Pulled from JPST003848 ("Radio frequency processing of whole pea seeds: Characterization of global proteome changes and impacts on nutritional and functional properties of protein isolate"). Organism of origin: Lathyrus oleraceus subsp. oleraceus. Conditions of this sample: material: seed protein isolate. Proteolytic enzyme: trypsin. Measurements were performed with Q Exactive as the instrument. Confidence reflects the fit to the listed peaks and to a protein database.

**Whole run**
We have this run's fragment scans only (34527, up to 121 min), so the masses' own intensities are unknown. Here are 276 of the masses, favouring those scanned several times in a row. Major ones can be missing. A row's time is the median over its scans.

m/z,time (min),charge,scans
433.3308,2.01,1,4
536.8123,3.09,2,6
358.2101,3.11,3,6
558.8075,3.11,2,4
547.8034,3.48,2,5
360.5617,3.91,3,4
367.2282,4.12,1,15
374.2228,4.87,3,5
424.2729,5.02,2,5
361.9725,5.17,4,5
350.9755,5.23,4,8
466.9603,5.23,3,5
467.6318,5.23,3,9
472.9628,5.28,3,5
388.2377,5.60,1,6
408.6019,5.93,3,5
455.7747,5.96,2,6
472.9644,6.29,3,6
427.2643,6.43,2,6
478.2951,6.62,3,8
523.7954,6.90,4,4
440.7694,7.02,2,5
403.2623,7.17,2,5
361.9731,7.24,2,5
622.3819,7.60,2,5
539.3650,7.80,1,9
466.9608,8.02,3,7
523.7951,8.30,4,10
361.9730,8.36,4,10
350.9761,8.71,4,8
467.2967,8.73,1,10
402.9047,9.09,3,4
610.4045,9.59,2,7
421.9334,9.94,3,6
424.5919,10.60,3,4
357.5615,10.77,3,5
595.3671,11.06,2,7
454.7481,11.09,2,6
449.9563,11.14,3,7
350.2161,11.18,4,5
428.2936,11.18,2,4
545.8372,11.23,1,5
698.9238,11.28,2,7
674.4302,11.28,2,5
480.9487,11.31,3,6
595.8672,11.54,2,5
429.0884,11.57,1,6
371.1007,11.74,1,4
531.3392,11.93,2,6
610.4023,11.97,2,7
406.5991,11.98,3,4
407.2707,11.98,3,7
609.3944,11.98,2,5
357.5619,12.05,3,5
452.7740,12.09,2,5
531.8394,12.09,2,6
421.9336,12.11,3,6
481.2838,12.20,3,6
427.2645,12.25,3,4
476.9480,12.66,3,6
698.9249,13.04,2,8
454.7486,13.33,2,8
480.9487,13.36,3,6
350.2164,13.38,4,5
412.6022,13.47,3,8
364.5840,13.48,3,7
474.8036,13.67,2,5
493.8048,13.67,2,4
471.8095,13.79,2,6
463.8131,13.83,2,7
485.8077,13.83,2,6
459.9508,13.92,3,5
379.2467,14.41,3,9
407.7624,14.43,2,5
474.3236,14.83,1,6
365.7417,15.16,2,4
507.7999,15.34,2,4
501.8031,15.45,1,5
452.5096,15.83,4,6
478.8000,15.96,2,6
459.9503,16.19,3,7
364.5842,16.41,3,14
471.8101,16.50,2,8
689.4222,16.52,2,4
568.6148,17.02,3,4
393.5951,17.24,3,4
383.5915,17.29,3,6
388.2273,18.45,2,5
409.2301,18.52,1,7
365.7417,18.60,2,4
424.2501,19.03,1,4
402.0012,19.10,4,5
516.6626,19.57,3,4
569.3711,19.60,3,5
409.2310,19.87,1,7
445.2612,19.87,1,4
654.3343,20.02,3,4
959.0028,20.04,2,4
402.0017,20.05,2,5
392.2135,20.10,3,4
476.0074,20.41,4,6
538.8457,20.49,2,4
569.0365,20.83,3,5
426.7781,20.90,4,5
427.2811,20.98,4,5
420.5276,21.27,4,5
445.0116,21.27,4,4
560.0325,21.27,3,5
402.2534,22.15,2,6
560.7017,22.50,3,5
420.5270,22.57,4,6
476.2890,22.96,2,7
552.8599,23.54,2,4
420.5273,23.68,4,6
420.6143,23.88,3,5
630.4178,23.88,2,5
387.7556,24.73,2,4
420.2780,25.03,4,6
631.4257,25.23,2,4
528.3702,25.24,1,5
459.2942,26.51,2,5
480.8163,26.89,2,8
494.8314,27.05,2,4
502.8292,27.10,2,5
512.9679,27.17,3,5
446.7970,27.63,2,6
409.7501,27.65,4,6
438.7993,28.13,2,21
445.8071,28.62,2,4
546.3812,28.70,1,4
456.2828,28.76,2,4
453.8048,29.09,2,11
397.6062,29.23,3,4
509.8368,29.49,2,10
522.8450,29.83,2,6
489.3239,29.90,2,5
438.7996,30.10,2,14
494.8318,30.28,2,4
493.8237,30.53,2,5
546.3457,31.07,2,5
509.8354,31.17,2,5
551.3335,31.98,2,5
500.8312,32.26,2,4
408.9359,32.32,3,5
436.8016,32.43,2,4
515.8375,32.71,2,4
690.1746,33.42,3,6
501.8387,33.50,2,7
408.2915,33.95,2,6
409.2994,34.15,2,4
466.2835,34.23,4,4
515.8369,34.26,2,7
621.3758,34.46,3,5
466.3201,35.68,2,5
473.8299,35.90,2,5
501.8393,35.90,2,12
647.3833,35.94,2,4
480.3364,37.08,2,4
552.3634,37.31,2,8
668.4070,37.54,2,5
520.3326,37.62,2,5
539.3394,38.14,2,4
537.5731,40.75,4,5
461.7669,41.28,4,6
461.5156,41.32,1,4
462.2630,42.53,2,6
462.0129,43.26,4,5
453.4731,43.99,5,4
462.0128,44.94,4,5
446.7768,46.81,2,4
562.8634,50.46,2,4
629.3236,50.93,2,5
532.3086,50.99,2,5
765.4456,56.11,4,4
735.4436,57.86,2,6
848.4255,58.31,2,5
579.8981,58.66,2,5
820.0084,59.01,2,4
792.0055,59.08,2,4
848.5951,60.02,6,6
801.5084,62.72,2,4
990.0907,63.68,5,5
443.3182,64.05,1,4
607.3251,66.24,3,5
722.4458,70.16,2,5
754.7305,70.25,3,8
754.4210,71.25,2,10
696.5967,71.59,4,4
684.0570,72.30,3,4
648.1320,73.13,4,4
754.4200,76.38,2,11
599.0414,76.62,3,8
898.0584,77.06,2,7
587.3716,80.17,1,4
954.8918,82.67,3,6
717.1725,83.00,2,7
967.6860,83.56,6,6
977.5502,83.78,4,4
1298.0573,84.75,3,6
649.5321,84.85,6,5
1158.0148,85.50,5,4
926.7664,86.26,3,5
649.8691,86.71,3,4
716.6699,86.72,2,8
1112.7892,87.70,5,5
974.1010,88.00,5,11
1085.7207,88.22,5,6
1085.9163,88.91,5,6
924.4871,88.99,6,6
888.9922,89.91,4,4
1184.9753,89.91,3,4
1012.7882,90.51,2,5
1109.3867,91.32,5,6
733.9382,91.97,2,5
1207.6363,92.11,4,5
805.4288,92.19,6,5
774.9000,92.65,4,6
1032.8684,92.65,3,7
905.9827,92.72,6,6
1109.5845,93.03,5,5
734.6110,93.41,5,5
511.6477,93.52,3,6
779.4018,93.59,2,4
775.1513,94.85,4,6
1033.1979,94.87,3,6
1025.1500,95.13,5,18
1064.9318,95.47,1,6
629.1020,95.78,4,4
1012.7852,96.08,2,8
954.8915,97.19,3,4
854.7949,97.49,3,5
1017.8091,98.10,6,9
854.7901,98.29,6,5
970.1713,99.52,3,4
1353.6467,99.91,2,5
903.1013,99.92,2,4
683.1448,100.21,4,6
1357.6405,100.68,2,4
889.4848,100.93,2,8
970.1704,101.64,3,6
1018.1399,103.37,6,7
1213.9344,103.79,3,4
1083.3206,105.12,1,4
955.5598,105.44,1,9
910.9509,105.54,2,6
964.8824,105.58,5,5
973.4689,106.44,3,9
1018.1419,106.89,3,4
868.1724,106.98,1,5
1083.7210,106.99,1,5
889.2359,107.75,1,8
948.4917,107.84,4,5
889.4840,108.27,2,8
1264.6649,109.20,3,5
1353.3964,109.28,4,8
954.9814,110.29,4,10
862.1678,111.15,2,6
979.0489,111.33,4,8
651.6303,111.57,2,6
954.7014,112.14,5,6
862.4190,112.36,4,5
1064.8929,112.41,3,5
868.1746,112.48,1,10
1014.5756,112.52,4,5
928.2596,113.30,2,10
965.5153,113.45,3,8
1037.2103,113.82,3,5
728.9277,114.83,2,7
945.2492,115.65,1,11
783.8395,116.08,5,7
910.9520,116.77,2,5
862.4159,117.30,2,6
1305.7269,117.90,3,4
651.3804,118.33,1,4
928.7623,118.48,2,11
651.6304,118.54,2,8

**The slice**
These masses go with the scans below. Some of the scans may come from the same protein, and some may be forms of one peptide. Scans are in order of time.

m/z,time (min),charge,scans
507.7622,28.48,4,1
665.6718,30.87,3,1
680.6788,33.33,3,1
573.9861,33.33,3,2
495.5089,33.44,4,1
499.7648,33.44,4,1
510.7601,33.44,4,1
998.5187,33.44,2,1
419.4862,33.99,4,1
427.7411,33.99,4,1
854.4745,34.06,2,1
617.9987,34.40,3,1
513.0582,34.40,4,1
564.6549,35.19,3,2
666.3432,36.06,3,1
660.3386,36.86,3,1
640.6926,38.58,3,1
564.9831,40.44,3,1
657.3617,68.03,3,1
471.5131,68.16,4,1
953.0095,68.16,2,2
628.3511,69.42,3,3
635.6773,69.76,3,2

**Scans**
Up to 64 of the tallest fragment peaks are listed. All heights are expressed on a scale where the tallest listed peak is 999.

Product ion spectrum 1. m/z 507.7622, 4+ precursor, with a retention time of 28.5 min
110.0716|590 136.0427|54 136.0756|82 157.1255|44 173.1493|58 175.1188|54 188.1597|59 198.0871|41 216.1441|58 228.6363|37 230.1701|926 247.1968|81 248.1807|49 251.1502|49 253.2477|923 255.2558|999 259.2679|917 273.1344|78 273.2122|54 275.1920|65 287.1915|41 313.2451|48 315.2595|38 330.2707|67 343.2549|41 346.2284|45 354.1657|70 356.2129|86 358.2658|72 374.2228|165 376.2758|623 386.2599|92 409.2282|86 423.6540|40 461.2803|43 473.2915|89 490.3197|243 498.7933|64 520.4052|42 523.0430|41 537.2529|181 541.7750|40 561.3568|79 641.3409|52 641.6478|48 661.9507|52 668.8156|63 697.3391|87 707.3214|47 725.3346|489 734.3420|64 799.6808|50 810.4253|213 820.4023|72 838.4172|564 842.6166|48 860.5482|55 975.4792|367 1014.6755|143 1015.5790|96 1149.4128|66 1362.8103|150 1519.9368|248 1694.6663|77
Peptide call: (tmt)-GSM(diox)STIHYNTNANK(tmt)
Match probability: 90%
Assigned peaks: y1+ +K(tmt) = 376.2758; y2+ +N = 490.3197; y3+ +A = 561.3568; b1+ +(tmt)-G = 287.1915; b2+ +S = 374.2228; b3+ +M(diox) = 537.2529; b5+ +ST = 725.3346; b6+ +I = 838.4172; b7+ +H = 975.4792; b11++ = 734.3420; y1-H2O+ = 358.2658; y2-NH3+ = 473.2915; b2-H2O+ = 356.2129; b5-H2O+ = 707.3214; b6-H2O+ = 820.4023; a2+ = 346.2284; a5+ = 697.3391; a6+ = 810.4253; imm. H = 110.0716; imm. Y = 136.0756; whole tag = 230.1701

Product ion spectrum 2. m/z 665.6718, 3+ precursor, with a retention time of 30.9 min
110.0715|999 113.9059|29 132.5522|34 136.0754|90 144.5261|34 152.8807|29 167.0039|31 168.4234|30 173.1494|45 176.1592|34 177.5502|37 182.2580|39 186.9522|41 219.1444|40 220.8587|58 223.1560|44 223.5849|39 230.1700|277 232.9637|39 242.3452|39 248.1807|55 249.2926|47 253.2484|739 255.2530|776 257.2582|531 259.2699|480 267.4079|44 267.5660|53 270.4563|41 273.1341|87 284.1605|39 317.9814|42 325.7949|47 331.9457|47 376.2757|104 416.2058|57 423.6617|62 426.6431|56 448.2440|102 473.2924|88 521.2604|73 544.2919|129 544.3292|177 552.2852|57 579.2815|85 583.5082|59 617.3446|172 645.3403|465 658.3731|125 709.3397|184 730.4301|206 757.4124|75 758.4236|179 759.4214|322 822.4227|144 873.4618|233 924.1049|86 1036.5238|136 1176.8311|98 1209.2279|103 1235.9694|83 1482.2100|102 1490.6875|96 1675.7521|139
Peptide call: (tmt)-GSM(ox)STIHYNTNAN(-nh3)K(tmt)
Match probability: 70%
Close rivals: anything else (confidence 30%)
Assigned peaks: y1+ +K(tmt) = 376.2757; y2+ +N(-nh3) = 473.2924; y3+ +A = 544.3292; y4+ +N = 658.3731; y5+ +T = 759.4214; y6+ +N = 873.4618; y7+ +Y = 1036.5238; b3+ +(tmt)-GSM(ox) = 521.2604; b5+ +ST = 709.3397; b6+ +I = 822.4227; b4-CH4SO+ = 544.2919; b5-CH4SO+ = 645.3403; b6-CH4SO+ = 758.4236; imm. H = 110.0715; imm. Y = 136.0754; whole tag = 230.1700

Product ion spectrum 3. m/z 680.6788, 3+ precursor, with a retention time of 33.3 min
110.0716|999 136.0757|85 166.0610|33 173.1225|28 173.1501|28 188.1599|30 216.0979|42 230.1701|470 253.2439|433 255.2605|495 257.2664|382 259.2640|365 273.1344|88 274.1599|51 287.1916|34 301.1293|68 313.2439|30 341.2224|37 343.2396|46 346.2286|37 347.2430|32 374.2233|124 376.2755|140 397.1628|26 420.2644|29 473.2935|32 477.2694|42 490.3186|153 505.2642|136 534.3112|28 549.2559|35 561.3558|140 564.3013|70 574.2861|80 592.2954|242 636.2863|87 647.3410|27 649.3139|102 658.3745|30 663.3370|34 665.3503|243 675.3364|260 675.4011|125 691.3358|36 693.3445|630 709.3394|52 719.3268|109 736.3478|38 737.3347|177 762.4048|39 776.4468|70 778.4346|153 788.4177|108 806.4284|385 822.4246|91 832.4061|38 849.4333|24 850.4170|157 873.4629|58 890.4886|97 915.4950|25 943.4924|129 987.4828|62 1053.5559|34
Relative to scan 1, the neutral mass is about 11.99 Da heavier. Recurring here: scan 1's b1+, b2+, y1+, y2+ and y3+. Moved by the same mass: scan 1's b5+ to 737.3347, b6+ to 850.4170, b7+ to 987.4828.
Peptide call: (tmt)-GSM(ox)S(fo)TIHYNTNANK(tmt)
Match probability: 65%
Close rivals: (tmt)-GS(fo)M(ox)STIHYNTNANK(tmt) (confidence 20%)
The site of the modification is ambiguous.
Assigned peaks, assuming the first: y1+ +K(tmt) = 376.2755; y2+ +N = 490.3186; y3+ +A = 561.3558; y4+ +N = 675.4011; y5+ +T = 776.4468; y6+ +N = 890.4886; y7+ +Y = 1053.5559; b1+ +(tmt)-G = 287.1916; b2+ +S = 374.2233; b4+ +M(ox)S(fo) = 636.2863; b5+ +T = 737.3347; b6+ +I = 850.4170; b7+ +H = 987.4828; y2-NH3+ = 473.2935; y4-NH3+ = 658.3745; y6-NH3+ = 873.4629; b5-H2O+ = 719.3268; b6-H2O+ = 832.4061; a2+ = 346.2286; a5+ = 709.3394; a6+ = 822.4246; imm. H = 110.0716; imm. Y = 136.0757; whole tag = 230.1701

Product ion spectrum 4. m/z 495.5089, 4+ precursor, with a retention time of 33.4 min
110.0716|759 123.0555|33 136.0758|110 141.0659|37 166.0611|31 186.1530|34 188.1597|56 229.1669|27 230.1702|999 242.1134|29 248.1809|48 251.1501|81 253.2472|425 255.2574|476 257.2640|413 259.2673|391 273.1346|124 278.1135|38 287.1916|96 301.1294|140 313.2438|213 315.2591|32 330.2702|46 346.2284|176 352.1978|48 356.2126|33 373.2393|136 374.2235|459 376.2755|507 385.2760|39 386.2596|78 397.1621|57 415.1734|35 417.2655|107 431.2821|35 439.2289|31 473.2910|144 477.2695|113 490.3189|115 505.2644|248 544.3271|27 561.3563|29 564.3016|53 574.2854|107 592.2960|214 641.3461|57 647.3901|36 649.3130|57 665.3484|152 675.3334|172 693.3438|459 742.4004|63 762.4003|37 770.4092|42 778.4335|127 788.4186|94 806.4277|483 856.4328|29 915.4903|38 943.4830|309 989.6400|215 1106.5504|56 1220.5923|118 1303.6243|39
Peptide call: no reliable match

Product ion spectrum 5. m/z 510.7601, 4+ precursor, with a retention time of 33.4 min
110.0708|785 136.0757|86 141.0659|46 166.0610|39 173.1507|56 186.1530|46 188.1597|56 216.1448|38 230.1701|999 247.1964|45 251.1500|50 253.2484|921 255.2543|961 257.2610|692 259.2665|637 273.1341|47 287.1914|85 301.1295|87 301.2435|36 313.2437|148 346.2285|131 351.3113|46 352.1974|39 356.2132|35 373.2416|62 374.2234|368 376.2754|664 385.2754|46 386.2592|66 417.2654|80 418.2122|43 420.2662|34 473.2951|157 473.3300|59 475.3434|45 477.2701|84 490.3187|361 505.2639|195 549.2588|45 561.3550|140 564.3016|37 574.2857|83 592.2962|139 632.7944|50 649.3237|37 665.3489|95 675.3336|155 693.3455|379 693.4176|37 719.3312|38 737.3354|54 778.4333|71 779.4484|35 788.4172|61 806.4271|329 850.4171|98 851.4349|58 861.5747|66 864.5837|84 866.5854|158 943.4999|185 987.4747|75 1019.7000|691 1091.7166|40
Peptide call: (tmt)-GSM(ox)S(fo)TIHYNTNANK(tmt)
Match probability: 50%
Close rivals: (tmt)-GSM(ox)ST(fo)IHYNTNANK(tmt) (confidence 35%); anything else (confidence 15%)
The site of the modification is ambiguous.
Assigned peaks, assuming the first: y1+ +K(tmt) = 376.2754; y2+ +N = 490.3187; y3+ +A = 561.3550; b1+ +(tmt)-G = 287.1914; b2+ +S = 374.2234; b5+ +M(ox)S(fo)T = 737.3354; b6+ +I = 850.4171; b7+ +H = 987.4747; b9++ +YN = 632.7944; y2-NH3+ = 473.2951; b2-H2O+ = 356.2132; a2+ = 346.2285; internal TIH = 352.1974; imm. H = 110.0708; imm. Y = 136.0757; whole tag = 230.1701

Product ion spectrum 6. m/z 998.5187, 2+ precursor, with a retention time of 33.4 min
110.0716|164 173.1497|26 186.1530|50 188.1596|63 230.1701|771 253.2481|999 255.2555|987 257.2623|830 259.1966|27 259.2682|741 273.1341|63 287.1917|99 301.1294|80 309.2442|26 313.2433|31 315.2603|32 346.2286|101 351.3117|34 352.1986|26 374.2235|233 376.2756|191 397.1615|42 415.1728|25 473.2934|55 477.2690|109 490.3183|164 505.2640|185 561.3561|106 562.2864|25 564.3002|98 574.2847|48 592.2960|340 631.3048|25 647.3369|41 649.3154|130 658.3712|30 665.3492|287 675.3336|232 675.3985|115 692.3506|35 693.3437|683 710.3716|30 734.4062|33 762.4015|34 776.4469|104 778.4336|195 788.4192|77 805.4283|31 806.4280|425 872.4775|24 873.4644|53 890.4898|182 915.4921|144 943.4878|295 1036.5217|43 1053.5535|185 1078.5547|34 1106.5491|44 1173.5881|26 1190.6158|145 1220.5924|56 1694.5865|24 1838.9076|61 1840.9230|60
Relative to scan 1, the neutral mass is about 32.00 Da lighter. The peaks in common include scan 1's b1+, b2+, y1+, y2+ and y3+. Shifted by that mass: scan 1's b3+ to 505.2640, b5+ to 693.3437, b6+ to 806.4280, b7+ to 943.4878.
Peptide call: (tmt)-GSMSTIHYNTNANK(tmt)
Match probability: 99%
Assigned peaks: y1+ +K(tmt) = 376.2756; y2+ +N = 490.3183; y3+ +A = 561.3561; y4+ +N = 675.3985; y5+ +T = 776.4469; y6+ +N = 890.4898; y7+ +Y = 1053.5535; y8+ +H = 1190.6158; b1+ +(tmt)-G = 287.1917; b2+ +S = 374.2235; b3+ +M = 505.2640; b4+ +S = 592.2960; b5+ +T = 693.3437; b6+ +I = 806.4280; b7+ +H = 943.4878; b8+ +Y = 1106.5491; b9+ +N = 1220.5924; y2-NH3+ = 473.2934; y4-NH3+ = 658.3712; y6-H2O+ = 872.4775; y6-NH3+ = 873.4644; y7-NH3+ = 1036.5217; y8-NH3+ = 1173.5881; b4-H2O+ = 574.2847; b5-H2O+ = 675.3336; b6-H2O+ = 788.4192; a1+ = 259.1966; a2+ = 346.2286; a3+ = 477.2690; a4+ = 564.3002; a5+ = 665.3492; a6+ = 778.4336; a7+ = 915.4921; a8+ = 1078.5547; internal HY-CO = 273.1341; internal HY = 301.1294; internal TIH = 352.1986; internal HYN = 415.1728; imm. H = 110.0716; whole tag = 230.1701

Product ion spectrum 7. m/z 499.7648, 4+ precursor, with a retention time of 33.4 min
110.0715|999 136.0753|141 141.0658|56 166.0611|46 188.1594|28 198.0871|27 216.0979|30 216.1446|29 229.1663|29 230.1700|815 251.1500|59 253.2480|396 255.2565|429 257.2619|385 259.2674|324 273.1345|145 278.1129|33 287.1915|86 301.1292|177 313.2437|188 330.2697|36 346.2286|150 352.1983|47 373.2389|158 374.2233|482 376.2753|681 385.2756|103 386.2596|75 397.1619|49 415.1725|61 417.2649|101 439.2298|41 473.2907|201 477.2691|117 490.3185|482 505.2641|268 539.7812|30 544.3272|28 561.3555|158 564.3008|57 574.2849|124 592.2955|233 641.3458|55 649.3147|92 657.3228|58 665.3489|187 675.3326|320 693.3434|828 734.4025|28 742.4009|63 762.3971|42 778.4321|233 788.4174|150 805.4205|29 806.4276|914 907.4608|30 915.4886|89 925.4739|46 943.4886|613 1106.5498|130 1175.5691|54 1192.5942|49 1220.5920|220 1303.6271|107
Same neutral mass as scan 6, at another charge and at about the same time. The peaks in common include that scan's b5+, b6+, b7+, b8+, b9+, y1+, y2+ and y3+.
Peptide call: (tmt)-GSMSTIHYNTNANK(tmt)
Match probability: 99%
Assigned peaks: y1+ +K(tmt) = 376.2753; y2+ +N = 490.3185; y3+ +A = 561.3555; b1+ +(tmt)-G = 287.1915; b2+ +S = 374.2233; b3+ +M = 505.2641; b4+ +S = 592.2955; b5+ +T = 693.3434; b6+ +I = 806.4276; b7+ +H = 943.4886; b8+ +Y = 1106.5498; b9+ +N = 1220.5920; y2-NH3+ = 473.2907; y3-NH3+ = 544.3272; b4-H2O+ = 574.2849; b5-H2O+ = 675.3326; b6-H2O+ = 788.4174; b7-H2O+ = 925.4739; b10-H2O+ = 1303.6271; a2+ = 346.2286; a3+ = 477.2691; a4+ = 564.3008; a5+ = 665.3489; a6+ = 778.4321; a7+ = 915.4886; a9+ = 1192.5942; internal NT-H2O = 198.0871; internal NT = 216.0979; internal IH = 251.1500; internal HY-CO = 273.1345; internal YN = 278.1129; internal HY = 301.1292; internal TIH = 352.1983; internal HYN = 415.1725; internal STIH = 439.2298; imm. H = 110.0715; imm. Y = 136.0753; whole tag = 230.1700

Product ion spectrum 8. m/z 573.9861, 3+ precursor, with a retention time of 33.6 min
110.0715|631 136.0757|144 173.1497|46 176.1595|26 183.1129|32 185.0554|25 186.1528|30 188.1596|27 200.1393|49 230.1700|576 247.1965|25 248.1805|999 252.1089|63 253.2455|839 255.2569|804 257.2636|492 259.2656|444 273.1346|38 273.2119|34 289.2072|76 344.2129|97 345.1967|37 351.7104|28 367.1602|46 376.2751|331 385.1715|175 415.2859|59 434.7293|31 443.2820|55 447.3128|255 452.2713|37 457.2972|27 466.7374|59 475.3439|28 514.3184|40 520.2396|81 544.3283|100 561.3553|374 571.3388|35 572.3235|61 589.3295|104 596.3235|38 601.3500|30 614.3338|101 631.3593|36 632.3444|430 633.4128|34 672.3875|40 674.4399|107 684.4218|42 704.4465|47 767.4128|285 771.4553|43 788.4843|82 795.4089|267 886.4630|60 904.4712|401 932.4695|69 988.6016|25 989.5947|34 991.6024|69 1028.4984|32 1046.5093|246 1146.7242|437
Peptide call: (tmt)-S(fo)SISYHNINAK(tmt)
Match probability: 80%
Close rivals: anything else (confidence 20%)
Assigned peaks: y1+ +K(tmt) = 376.2751; y2+ +A = 447.3128; y3+ +N = 561.3553; y4+ +I = 674.4399; y5+ +N = 788.4843; b1+ +(tmt)-S(fo) = 345.1967; b4+ +SIS = 632.3444; b5+ +Y = 795.4089; b6+ +H = 932.4695; b6++ = 466.7374; b7+ +N = 1046.5093; y3-NH3+ = 544.3283; y5-NH3+ = 771.4553; b4-H2O+ = 614.3338; b7-H2O+ = 1028.4984; a5+ = 767.4128; a6+ = 904.4712; imm. H = 110.0715; imm. Y = 136.0757; whole tag = 230.1700

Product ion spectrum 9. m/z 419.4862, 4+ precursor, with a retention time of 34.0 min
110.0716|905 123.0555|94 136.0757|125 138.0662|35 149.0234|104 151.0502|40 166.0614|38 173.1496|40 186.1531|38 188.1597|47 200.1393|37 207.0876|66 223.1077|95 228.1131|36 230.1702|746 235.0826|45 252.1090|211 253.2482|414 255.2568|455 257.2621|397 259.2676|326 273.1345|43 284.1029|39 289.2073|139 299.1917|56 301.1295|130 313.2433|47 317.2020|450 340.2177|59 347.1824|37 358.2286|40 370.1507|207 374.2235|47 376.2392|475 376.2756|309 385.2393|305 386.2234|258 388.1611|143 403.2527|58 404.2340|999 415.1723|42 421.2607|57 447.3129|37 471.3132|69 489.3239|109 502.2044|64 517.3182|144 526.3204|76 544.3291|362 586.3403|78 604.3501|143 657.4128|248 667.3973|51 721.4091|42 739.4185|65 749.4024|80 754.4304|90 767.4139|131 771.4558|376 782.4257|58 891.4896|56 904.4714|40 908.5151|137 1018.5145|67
Peptide call: (tmt)-SSISYHNIN(-nh3)AK(tmt)
Match probability: 75%
Close rivals: anything else (confidence 25%)
Assigned peaks: y1+ +K(tmt) = 376.2756; y2+ +A = 447.3129; y3+ +N(-nh3) = 544.3291; y4+ +I = 657.4128; y5+ +N = 771.4558; y6+ +H = 908.5151; b1+ +(tmt)-S = 317.2020; b2+ +S = 404.2340; b3+ +I = 517.3182; b4+ +S = 604.3501; b5+ +Y = 767.4139; b6+ +H = 904.4714; b7+ +N = 1018.5145; y3-H2O+ = 526.3204; y5-NH3+ = 754.4304; y6-NH3+ = 891.4896; b2-H2O+ = 386.2234; b4-H2O+ = 586.3403; b5-H2O+ = 749.4024; a1+ = 289.2073; a2+ = 376.2392; a3+ = 489.3239; a5+ = 739.4185; internal HN = 252.1090; internal YH-CO = 273.1345; internal YH = 301.1295; internal SYH-H2O = 370.1507; internal SYH = 388.1611; internal YHN = 415.1723; internal SYHN = 502.2044; imm. H = 110.0716; imm. Y = 136.0757; whole tag = 230.1702

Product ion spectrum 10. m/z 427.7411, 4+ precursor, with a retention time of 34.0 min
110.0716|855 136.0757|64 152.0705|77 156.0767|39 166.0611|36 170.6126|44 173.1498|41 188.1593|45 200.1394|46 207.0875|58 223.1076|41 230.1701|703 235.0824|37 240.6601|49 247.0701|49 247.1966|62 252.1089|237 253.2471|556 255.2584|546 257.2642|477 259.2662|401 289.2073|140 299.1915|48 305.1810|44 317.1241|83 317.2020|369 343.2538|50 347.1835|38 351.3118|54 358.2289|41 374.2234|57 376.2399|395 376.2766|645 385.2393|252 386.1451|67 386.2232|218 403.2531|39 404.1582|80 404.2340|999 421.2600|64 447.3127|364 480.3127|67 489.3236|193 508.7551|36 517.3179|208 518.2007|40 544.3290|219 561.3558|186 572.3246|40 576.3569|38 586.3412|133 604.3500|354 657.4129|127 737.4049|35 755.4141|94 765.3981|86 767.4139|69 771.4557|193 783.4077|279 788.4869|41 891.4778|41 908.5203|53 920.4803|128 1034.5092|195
Peptide call: (tmt)-SSISYH(ox)NINAK(tmt)
Match probability: 45%
Close rivals: anything else (confidence 55%)
Assigned peaks: y1+ +K(tmt) = 376.2766; y2+ +A = 447.3127; y3+ +N = 561.3558; y5+ +NI = 788.4869; b1+ +(tmt)-S = 317.2020; b2+ +S = 404.2340; b3+ +I = 517.3179; b4+ +S = 604.3500; b5+ +Y = 767.4139; b7+ +H(ox)N = 1034.5092; y3-NH3+ = 544.3290; y4-NH3+ = 657.4129; y5-NH3+ = 771.4557; b2-H2O+ = 386.2232; b4-H2O+ = 586.3412; b7-H2O++ = 508.7551; a1+ = 289.2073; a2+ = 376.2399; a3+ = 489.3236; a4+ = 576.3569; internal YH(ox) = 317.1241; internal SYH(ox)-H2O = 386.1451; internal SYH(ox) = 404.1582; internal SYH(ox)N = 518.2007; imm. H = 110.0716; imm. Y = 136.0757; whole tag = 230.1701

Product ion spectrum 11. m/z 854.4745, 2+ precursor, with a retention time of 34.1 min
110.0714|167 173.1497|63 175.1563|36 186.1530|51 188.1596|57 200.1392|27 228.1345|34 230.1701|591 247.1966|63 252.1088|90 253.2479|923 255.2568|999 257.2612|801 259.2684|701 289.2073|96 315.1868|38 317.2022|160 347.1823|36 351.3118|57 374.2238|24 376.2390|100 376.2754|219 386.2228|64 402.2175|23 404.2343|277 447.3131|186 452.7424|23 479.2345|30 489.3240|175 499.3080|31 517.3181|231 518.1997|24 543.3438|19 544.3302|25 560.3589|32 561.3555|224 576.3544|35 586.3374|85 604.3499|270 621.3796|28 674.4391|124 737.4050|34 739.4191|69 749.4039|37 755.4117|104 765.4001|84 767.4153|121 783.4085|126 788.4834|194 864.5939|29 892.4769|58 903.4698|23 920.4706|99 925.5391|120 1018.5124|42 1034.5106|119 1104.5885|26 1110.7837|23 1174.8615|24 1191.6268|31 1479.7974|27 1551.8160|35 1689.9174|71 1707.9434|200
Peptide call: not identified

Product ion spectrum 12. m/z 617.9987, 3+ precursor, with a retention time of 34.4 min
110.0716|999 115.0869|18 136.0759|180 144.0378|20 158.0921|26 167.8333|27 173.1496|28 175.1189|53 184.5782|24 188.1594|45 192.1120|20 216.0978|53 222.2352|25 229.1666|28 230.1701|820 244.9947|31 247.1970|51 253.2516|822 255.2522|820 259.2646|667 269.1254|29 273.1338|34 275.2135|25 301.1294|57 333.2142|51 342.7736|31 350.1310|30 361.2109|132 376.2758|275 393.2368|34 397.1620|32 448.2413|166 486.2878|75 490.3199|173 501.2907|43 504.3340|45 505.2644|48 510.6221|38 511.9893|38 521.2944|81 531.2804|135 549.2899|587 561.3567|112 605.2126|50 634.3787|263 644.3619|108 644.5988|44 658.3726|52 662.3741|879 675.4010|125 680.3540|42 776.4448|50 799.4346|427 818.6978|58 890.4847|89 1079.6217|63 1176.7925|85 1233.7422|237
Relative to scan 6, this peptide measures about 144.05 Da lighter. Recurring here: scan 6's y1+, y2+, y3+, y4+, y5+ and y6+. Shifted by that mass: scan 6's b3+ to 361.2109 (b1+ here), b4+ to 448.2413 (b2+ here), b5+ to 549.2899 (b3+ here), b6+ to 662.3741 (b4+ here), b7+ to 799.4346 (b5+ here).
Peptide call: (tmt)-MSTIHYNTNANK(tmt)
Match probability: 99%
Assigned peaks: y1+ +K(tmt) = 376.2758; y2+ +N = 490.3199; y3+ +A = 561.3567; y4+ +N = 675.4010; y5+ +T = 776.4448; y6+ +N = 890.4847; b1+ +(tmt)-M = 361.2109; b2+ +S = 448.2413; b3+ +T = 549.2899; b4+ +I = 662.3741; b5+ +H = 799.4346; y4-NH3+ = 658.3726; b3-H2O+ = 531.2804; b4-H2O+ = 644.3619; a1+ = 333.2142; a3+ = 521.2944; a4+ = 634.3787; internal NT = 216.0978; internal HY-CO = 273.1338; internal HY = 301.1294; imm. H = 110.0716; imm. Y = 136.0759; whole tag = 230.1701

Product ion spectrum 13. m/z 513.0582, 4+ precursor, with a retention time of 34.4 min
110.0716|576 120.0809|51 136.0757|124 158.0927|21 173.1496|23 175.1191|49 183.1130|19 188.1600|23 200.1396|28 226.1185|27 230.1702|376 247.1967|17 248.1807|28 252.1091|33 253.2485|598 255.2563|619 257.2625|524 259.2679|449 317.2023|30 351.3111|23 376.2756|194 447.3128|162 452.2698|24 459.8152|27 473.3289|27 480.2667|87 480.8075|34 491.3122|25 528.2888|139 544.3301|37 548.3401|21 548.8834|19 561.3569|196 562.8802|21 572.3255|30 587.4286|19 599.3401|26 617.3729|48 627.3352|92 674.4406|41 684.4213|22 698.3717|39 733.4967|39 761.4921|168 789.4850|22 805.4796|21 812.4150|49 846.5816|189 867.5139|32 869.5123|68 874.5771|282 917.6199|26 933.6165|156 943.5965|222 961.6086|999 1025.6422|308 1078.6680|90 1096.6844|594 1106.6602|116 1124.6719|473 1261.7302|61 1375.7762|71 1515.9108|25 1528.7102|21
Peptide call: (tmt)-K(tmt)SSISYHNINAK(tmt)
Match probability: 99%
Assigned peaks: y1+ +K(tmt) = 376.2756; y2+ +A = 447.3128; y3+ +N = 561.3569; y4+ +I = 674.4406; b1+ +(tmt)-K(tmt) = 587.4286; b3+ +SS = 761.4921; b4+ +I = 874.5771; b5+ +S = 961.6086; b6+ +Y = 1124.6719; b7+ +H = 1261.7302; b8+ +N = 1375.7762; y3-NH3+ = 544.3301; b5-H2O+ = 943.5965; b6-H2O+ = 1106.6602; a3+ = 733.4967; a4+ = 846.5816; a5+ = 933.6165; a6+ = 1096.6844; internal HN = 252.1091; imm. H = 110.0716; imm. Y = 136.0757; whole tag = 230.1702

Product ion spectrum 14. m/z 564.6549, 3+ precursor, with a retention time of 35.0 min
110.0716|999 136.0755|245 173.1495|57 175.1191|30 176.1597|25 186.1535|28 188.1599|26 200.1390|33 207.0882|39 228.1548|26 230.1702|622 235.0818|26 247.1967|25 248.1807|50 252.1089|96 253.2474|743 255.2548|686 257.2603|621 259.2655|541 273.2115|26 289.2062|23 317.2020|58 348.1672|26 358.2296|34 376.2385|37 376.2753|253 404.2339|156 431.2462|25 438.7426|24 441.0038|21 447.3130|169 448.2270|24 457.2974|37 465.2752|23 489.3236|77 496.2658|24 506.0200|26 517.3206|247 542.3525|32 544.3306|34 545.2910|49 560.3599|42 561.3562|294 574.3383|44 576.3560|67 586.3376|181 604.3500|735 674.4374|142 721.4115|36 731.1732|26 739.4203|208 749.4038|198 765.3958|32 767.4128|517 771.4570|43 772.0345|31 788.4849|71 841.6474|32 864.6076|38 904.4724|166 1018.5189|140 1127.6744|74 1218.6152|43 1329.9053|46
Compared with scan 13, the neutral mass is about 357.26 Da lighter. Shared peaks include that scan's y1+, y2+, y3+ and y4+. Shifted by that mass: that scan's b3+ to 404.2339 (b2+ here), b4+ to 517.3206 (b3+ here), b5+ to 604.3500 (b4+ here), b6+ to 767.4128 (b5+ here), b7+ to 904.4724 (b6+ here).
Peptide call: (tmt)-SSISYHNINAK(tmt)
Match probability: 99%
Assigned peaks: y1+ +K(tmt) = 376.2753; y2+ +A = 447.3130; y3+ +N = 561.3562; y4+ +I = 674.4374; y5+ +N = 788.4849; b1+ +(tmt)-S = 317.2020; b2+ +S = 404.2339; b3+ +I = 517.3206; b4+ +S = 604.3500; b5+ +Y = 767.4128; b6+ +H = 904.4724; b7+ +N = 1018.5189; y3-NH3+ = 544.3306; y5-NH3+ = 771.4570; b4-H2O+ = 586.3376; b5-H2O+ = 749.4038; a1+ = 289.2062; a2+ = 376.2385; a3+ = 489.3236; a4+ = 576.3560; a5+ = 739.4203; internal HN = 252.1089; imm. H = 110.0716; imm. Y = 136.0755; whole tag = 230.1702

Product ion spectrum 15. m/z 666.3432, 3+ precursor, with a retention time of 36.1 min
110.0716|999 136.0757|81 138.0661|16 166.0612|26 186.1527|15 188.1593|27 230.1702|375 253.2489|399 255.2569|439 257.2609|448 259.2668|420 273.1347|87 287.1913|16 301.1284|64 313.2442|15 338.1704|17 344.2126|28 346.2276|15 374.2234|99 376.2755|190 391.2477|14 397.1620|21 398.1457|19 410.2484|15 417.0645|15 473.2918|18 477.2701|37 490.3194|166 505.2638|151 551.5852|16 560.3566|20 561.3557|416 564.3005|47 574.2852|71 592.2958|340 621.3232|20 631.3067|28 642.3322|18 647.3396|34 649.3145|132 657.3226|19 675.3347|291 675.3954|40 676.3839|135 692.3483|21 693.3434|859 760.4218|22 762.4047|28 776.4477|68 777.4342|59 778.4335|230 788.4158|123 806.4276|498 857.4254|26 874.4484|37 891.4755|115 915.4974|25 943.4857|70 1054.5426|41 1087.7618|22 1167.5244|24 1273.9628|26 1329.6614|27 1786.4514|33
Against scan 7, the neutral mass is about 0.98 Da heavier. The peaks in common include that scan's b3+, b4+, b5+, b6+, b7+, y1+, y2+ and y3+.
Peptide call: (tmt)-GSMSTIHYNTN(deam)ANK(tmt)
Match probability: 90%
Close rivals: (tmt)-GSMSTIHYN(deam)TNANK(tmt) (confidence 10%)
The site of the modification is ambiguous.
Assigned peaks, assuming the first: y1+ +K(tmt) = 376.2755; y2+ +N = 490.3194; y3+ +A = 561.3557; y4+ +N(deam) = 676.3839; y5+ +T = 777.4342; y6+ +N = 891.4755; y7+ +Y = 1054.5426; b1+ +(tmt)-G = 287.1913; b2+ +S = 374.2234; b3+ +M = 505.2638; b4+ +S = 592.2958; b5+ +T = 693.3434; b6+ +I = 806.4276; b7+ +H = 943.4857; y2-NH3+ = 473.2918; y6-NH3+ = 874.4484; b4-H2O+ = 574.2852; b5-H2O+ = 675.3347; b6-H2O+ = 788.4158; a2+ = 346.2276; a3+ = 477.2701; a4+ = 564.3005; a6+ = 778.4335; a7+ = 915.4974; internal HY-CO = 273.1347; internal HY = 301.1284; imm. H = 110.0716; imm. Y = 136.0757; whole tag = 230.1702

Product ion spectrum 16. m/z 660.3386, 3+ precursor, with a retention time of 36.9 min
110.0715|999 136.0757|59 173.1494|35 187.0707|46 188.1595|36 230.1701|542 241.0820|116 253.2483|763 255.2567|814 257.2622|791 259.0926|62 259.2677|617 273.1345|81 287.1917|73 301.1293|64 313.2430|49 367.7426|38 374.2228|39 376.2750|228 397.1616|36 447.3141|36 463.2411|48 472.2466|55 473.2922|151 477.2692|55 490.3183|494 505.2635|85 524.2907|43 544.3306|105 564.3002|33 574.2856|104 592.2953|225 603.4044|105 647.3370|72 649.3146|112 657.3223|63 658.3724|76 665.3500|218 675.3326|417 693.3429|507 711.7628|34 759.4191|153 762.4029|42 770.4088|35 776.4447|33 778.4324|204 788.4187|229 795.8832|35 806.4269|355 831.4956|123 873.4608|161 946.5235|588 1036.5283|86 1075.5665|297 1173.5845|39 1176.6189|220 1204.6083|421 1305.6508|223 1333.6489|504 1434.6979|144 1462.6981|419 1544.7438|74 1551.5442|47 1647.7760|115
Peptide call: unassigned

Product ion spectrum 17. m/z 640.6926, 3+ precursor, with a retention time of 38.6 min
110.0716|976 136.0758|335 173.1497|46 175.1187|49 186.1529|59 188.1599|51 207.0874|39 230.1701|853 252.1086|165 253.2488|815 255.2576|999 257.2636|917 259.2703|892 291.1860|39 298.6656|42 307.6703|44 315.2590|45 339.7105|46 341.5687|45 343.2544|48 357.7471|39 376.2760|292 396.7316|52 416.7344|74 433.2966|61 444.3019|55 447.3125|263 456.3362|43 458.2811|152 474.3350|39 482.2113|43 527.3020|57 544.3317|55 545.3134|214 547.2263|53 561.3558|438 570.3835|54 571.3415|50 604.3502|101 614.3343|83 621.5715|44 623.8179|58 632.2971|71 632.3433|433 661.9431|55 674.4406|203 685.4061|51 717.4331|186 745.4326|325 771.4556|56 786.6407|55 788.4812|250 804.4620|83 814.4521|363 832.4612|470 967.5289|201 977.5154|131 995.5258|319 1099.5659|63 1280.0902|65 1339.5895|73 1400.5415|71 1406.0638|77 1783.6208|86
Against scan 13, this peptide measures about 129.15 Da lighter. Recurring here: scan 13's y1+, y2+, y3+ and y4+. Shifted by that mass: scan 13's b1+ to 458.2811, b3+ to 632.3433, b4+ to 745.4326, b5+ to 832.4612, b6+ to 995.5258.
Peptide call: (tmt)-K(succ)SSISYHNINAK(tmt)
Match probability: 90%
Assigned peaks: y1+ +K(tmt) = 376.2760; y2+ +A = 447.3125; y3+ +N = 561.3558; y4+ +I = 674.4406; y5+ +N = 788.4812; b1+ +(tmt)-K(succ) = 458.2811; b2+ +S = 545.3134; b3+ +S = 632.3433; b4+ +I = 745.4326; b5+ +S = 832.4612; b5++ = 416.7344; b6+ +Y = 995.5258; b8++ +HN = 623.8179; y3-NH3+ = 544.3317; y5-NH3+ = 771.4556; b2-H2O+ = 527.3020; b3-H2O+ = 614.3343; b3-H2O++ = 307.6703; b5-H2O+ = 814.4521; b6-H2O+ = 977.5154; a3+ = 604.3502; a4+ = 717.4331; a5+ = 804.4620; a6+ = 967.5289; internal HN = 252.1086; imm. H = 110.0716; imm. Y = 136.0758; whole tag = 230.1701

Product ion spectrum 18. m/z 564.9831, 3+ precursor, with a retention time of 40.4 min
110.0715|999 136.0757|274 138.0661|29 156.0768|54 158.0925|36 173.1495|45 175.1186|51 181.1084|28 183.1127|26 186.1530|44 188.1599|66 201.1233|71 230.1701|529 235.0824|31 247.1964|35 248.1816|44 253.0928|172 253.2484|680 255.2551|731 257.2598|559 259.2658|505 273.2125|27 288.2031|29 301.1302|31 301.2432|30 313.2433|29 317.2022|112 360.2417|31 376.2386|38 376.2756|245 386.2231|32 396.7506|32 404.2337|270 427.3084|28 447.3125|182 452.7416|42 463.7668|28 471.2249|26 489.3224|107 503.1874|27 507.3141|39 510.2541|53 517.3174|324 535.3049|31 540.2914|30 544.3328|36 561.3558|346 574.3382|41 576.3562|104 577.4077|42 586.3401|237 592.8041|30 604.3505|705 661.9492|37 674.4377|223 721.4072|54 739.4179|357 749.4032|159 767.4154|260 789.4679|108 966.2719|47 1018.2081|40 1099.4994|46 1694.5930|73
Against scan 14, this peptide measures about 0.98 Da heavier. Recurring here: that scan's b2+, b3+, b4+, b5+, y1+, y2+, y3+ and y4+. Moved by the same mass: scan 14's y5+ to 789.4679.
Peptide call: (tmt)-SSISYHN(deam)INAK(tmt)
Match probability: 99%
Assigned peaks: y1+ +K(tmt) = 376.2756; y2+ +A = 447.3125; y3+ +N = 561.3558; y4+ +I = 674.4377; y5+ +N(deam) = 789.4679; y6++ +H = 463.7668; b1+ +(tmt)-S = 317.2022; b2+ +S = 404.2337; b3+ +I = 517.3174; b4+ +S = 604.3505; b5+ +Y = 767.4154; b6++ +H = 452.7416; b7++ +N(deam) = 510.2541; y3-NH3+ = 544.3328; b2-H2O+ = 386.2231; b4-H2O+ = 586.3401; b5-H2O+ = 749.4032; a2+ = 376.2386; a3+ = 489.3224; a4+ = 576.3562; a5+ = 739.4179; internal SI-H2O = 183.1127; internal SI = 201.1233; internal HN(deam) = 253.0928; internal YH = 301.1302; internal SYHN(deam) = 503.1874; imm. H = 110.0715; imm. Y = 136.0757; whole tag = 230.1701

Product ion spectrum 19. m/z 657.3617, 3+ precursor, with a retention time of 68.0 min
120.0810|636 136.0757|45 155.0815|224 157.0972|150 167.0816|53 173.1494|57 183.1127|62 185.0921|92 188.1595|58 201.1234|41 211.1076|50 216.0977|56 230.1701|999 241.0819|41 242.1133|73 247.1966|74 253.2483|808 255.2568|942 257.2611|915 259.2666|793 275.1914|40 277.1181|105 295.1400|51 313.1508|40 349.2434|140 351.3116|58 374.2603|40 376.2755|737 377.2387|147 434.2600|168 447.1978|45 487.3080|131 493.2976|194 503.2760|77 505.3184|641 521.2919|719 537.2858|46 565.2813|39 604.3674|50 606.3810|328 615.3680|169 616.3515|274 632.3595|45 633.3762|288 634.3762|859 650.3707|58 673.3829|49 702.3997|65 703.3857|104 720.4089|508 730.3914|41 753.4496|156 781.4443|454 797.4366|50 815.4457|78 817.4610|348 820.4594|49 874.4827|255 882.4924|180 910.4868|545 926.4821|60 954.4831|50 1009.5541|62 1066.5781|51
Peptide call: (tmt)-FGSLFEVGPSQEK(tmt)S
Match probability: 99%
Assigned peaks: y4+ = 720.4089; b1+ +(tmt)-F = 377.2387; b2+ +G = 434.2600; b3+ +S = 521.2919; b4+ +L = 634.3762; b5+ +F = 781.4443; b6+ +E = 910.4868; b7+ +V = 1009.5541; b8+ +G = 1066.5781; y4-H2O+ = 702.3997; y4-NH3+ = 703.3857; b3-H2O+ = 503.2760; a1+ = 349.2434; a3+ = 493.2976; a4+ = 606.3810; a5+ = 753.4496; a6+ = 882.4924; internal GPS = 242.1133; internal PSQ-H2O = 295.1400; internal PSQ = 313.1508; internal QEK(tmt) = 615.3680; imm. F = 120.0810; whole tag = 230.1701

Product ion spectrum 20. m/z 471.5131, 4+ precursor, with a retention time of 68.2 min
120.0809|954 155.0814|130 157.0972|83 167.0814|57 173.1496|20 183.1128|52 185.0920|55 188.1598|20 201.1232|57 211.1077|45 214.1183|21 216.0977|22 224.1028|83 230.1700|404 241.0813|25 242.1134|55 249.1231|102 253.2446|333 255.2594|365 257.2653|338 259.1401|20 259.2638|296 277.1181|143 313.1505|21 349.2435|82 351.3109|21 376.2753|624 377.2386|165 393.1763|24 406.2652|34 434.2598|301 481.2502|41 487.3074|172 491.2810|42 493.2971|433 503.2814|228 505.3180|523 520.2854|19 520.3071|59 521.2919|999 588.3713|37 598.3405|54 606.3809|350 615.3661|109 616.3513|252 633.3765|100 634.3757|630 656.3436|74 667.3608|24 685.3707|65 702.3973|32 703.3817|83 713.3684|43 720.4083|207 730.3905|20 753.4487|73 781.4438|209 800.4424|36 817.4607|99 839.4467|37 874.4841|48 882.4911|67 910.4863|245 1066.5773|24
Relative to scan 19, the neutral mass is about 87.04 Da lighter. The peaks in common include that scan's b1+, b2+, b3+, b4+, b5+, b6+ and b8+. Moved by the same mass: scan 19's y4+ to 633.3765 (y3+ here).
Peptide call: (tmt)-FGSLFEVGPSQEK(tmt)
Match probability: 99%
Assigned peaks: y1+ +K(tmt) = 376.2753; y2+ +E = 505.3180; y3+ +Q = 633.3765; y4+ +S = 720.4083; y5+ +P = 817.4607; y6+ +G = 874.4841; b1+ +(tmt)-F = 377.2386; b2+ +G = 434.2598; b3+ +S = 521.2919; b4+ +L = 634.3757; b5+ +F = 781.4438; b6+ +E = 910.4863; b8+ +VG = 1066.5773; y2-H2O+ = 487.3074; y3-H2O+ = 615.3661; y3-NH3+ = 616.3513; y4-H2O+ = 702.3973; y4-NH3+ = 703.3817; y5-NH3+ = 800.4424; b3-H2O+ = 503.2814; a1+ = 349.2435; a2+ = 406.2652; a3+ = 493.2971; a4+ = 606.3809; a5+ = 753.4487; a6+ = 882.4911; internal GP = 155.0814; internal VG = 157.0972; internal PS-H2O = 167.0814; internal SL-H2O = 183.1128; internal PS = 185.0920; internal SL = 201.1232; internal SQ = 216.0977; internal GPS-H2O = 224.1028; internal GPS = 242.1134; internal FE-CO = 249.1231; internal FE = 277.1181; internal PSQ = 313.1505; imm. F = 120.0809; whole tag = 230.1700

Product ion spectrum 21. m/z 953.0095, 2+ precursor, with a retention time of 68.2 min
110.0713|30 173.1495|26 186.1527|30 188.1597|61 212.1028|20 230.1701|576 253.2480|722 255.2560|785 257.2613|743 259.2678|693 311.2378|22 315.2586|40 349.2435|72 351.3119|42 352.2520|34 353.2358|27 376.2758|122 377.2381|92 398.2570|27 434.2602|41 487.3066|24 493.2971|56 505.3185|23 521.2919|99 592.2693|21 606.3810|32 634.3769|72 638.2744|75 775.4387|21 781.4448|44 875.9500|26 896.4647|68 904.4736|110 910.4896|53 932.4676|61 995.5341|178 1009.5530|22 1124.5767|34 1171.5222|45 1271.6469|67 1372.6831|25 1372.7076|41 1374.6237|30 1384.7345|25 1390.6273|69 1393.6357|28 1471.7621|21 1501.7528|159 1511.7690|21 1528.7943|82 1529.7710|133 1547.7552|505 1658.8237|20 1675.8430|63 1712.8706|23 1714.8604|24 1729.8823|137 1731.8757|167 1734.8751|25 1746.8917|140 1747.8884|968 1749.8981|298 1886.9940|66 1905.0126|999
Peptide call: (tmt)-FGSLFEVGPSQEK(tmt) + a sodium ion in place of a proton (+21.982 Da) (site open)
Match probability: 40%
Close rivals: anything else (confidence 60%)
Assigned peaks: y1+ +K(tmt) = 376.2758; y6+ = 896.4647; y7+ +V = 995.5341; y8+ +E = 1124.5767; y9+ +F = 1271.6469; y10+ +L = 1384.7345; y11+ +S = 1471.7621; y12+ +G = 1528.7943; b1+ +(tmt)-F = 377.2381; b2+ +G = 434.2602; b3+ +S = 521.2919; b4+ +L = 634.3769; b5+ +F = 781.4448; b6+ +E = 910.4896; b7+ +V = 1009.5530; y12-NH3+ = 1511.7690; a1+ = 349.2435; a3+ = 493.2971; a4+ = 606.3810; precursor+ = 1905.0126; whole tag = 230.1701

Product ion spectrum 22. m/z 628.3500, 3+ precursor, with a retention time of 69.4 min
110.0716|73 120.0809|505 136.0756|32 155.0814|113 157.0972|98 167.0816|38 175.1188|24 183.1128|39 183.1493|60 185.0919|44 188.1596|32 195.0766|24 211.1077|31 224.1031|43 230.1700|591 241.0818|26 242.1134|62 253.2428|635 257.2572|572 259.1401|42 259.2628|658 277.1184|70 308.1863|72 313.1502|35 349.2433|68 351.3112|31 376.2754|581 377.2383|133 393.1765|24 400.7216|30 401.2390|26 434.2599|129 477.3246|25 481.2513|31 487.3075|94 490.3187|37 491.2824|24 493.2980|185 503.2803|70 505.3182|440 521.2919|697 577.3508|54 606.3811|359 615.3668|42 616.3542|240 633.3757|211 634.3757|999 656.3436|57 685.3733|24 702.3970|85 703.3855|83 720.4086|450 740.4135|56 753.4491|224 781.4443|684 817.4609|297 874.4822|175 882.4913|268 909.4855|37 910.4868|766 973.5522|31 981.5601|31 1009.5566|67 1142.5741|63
The same neutral mass as scan 20, at another charge. Recurring here: that scan's b5+, b6+, y1+, y2+, y3+, y4+, y5+ and y6+.
Peptide call: (tmt)-FGSLFEVGPSQEK(tmt)
Match probability: 99%
Assigned peaks: y1+ +K(tmt) = 376.2754; y2+ +E = 505.3182; y3+ +Q = 633.3757; y4+ +S = 720.4086; y5+ +P = 817.4609; y6+ +G = 874.4822; y7+ +V = 973.5522; b1+ +(tmt)-F = 377.2383; b2+ +G = 434.2599; b3+ +S = 521.2919; b4+ +L = 634.3757; b5+ +F = 781.4443; b6+ +E = 910.4868; b7+ +V = 1009.5566; y2-H2O+ = 487.3075; y3-H2O+ = 615.3668; y3-H2O++ = 308.1863; y4-H2O+ = 702.3970; y4-NH3+ = 703.3855; y5-NH3++ = 400.7216; b3-H2O+ = 503.2803; a1+ = 349.2433; a3+ = 493.2980; a4+ = 606.3811; a5+ = 753.4491; a6+ = 882.4913; a7+ = 981.5601; internal GP = 155.0814; internal VG = 157.0972; internal PS-H2O = 167.0816; internal PS = 185.0919; internal GPS-H2O = 224.1031; internal GPS = 242.1134; internal FE = 277.1184; internal PSQ = 313.1502; imm. F = 120.0809; whole tag = 230.1700

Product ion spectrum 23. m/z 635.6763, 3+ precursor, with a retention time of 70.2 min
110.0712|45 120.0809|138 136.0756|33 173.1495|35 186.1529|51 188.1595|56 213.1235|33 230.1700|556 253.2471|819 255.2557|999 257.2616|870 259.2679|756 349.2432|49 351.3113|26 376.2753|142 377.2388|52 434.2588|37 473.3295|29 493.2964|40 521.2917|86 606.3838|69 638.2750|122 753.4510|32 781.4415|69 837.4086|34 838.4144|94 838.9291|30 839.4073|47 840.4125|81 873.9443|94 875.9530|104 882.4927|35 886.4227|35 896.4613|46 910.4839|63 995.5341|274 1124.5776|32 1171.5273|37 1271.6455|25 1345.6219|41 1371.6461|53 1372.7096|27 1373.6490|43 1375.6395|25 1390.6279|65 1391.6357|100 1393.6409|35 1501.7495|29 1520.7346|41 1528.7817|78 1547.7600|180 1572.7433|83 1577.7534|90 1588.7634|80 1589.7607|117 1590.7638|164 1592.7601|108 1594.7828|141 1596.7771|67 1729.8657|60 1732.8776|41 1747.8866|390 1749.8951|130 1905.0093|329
Peptide call: (tmt)-FGSLFEVGPSQEK(tmt) plus a sodium ion in place of a proton (+21.982 Da), site not determined
Match probability: 40%
Close rivals: anything else (confidence 60%)
Assigned peaks: y1+ +K(tmt) = 376.2753; y6+ = 896.4613; y7+ +V = 995.5341; y8+ +E = 1124.5776; y9+ +F = 1271.6455; y12+ +GSL = 1528.7817; b1+ +(tmt)-F = 377.2388; b2+ +G = 434.2588; b3+ +S = 521.2917; b5+ +LF = 781.4415; b6+ +E = 910.4839; a1+ = 349.2432; a3+ = 493.2964; a5+ = 753.4510; a6+ = 882.4927; precursor+ = 1905.0093; imm. F = 120.0809; whole tag = 230.1700

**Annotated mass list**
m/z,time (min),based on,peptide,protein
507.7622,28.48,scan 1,(tmt)-GSM(diox)STIHYNTNANK(tmt),p54
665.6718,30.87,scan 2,(tmt)-GSM(ox)STIHYNTNAN(-nh3)K(tmt) (uncertain),"p54, if the peptide is right"
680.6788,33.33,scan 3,(tmt)-GSM(ox)S(fo)TIHYNTNANK(tmt) (site uncertain),p54
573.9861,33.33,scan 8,(tmt)-S(fo)SISYHNINAK(tmt) (uncertain),"p54, if the peptide is right"
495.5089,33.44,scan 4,unknown,-
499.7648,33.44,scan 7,(tmt)-GSMSTIHYNTNANK(tmt),p54
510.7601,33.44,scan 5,(tmt)-GSM(ox)S(fo)TIHYNTNANK(tmt) (site uncertain),p54
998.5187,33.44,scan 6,(tmt)-GSMSTIHYNTNANK(tmt),p54
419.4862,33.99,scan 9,(tmt)-SSISYHNIN(-nh3)AK(tmt) (uncertain),"p54, if the peptide is right"
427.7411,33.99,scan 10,(tmt)-SSISYH(ox)NINAK(tmt) (only a guess),"p54, if the peptide is right"
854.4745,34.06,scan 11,unknown,-
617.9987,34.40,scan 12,(tmt)-MSTIHYNTNANK(tmt),p54
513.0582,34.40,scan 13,(tmt)-K(tmt)SSISYHNINAK(tmt),p54
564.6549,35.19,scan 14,(tmt)-SSISYHNINAK(tmt),p54
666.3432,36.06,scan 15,(tmt)-GSMSTIHYNTN(deam)ANK(tmt) (site uncertain),p54
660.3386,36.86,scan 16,unknown,-
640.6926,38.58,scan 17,(tmt)-K(succ)SSISYHNINAK(tmt),p54
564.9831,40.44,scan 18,(tmt)-SSISYHN(deam)INAK(tmt),p54
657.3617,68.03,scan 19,(tmt)-FGSLFEVGPSQEK(tmt)S,p54
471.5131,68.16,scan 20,(tmt)-FGSLFEVGPSQEK(tmt),p54
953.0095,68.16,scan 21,(tmt)-FGSLFEVGPSQEK(tmt) with a sodium ion in place of a proton (+21.982 Da) (unlocalised) (only a guess),"p54, if the peptide is right"
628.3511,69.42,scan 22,(tmt)-FGSLFEVGPSQEK(tmt),p54
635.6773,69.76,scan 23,"(tmt)-FGSLFEVGPSQEK(tmt) plus a sodium ion in place of a proton (+21.982 Da), site not determined (only a guess)","p54, if the peptide is right"

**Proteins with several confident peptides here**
- Scans 1, 3, 5, 6, 7, 12, 13, 14, 15, 17, 18, 19, 20 and 22: 6 peptides of p54 protein (p54, O49927). These scans cover residues 304-317, 334-347 and 376-387 of its 483 residues. Scans 2, 8, 9, 10, 21 and 23 may belong here too.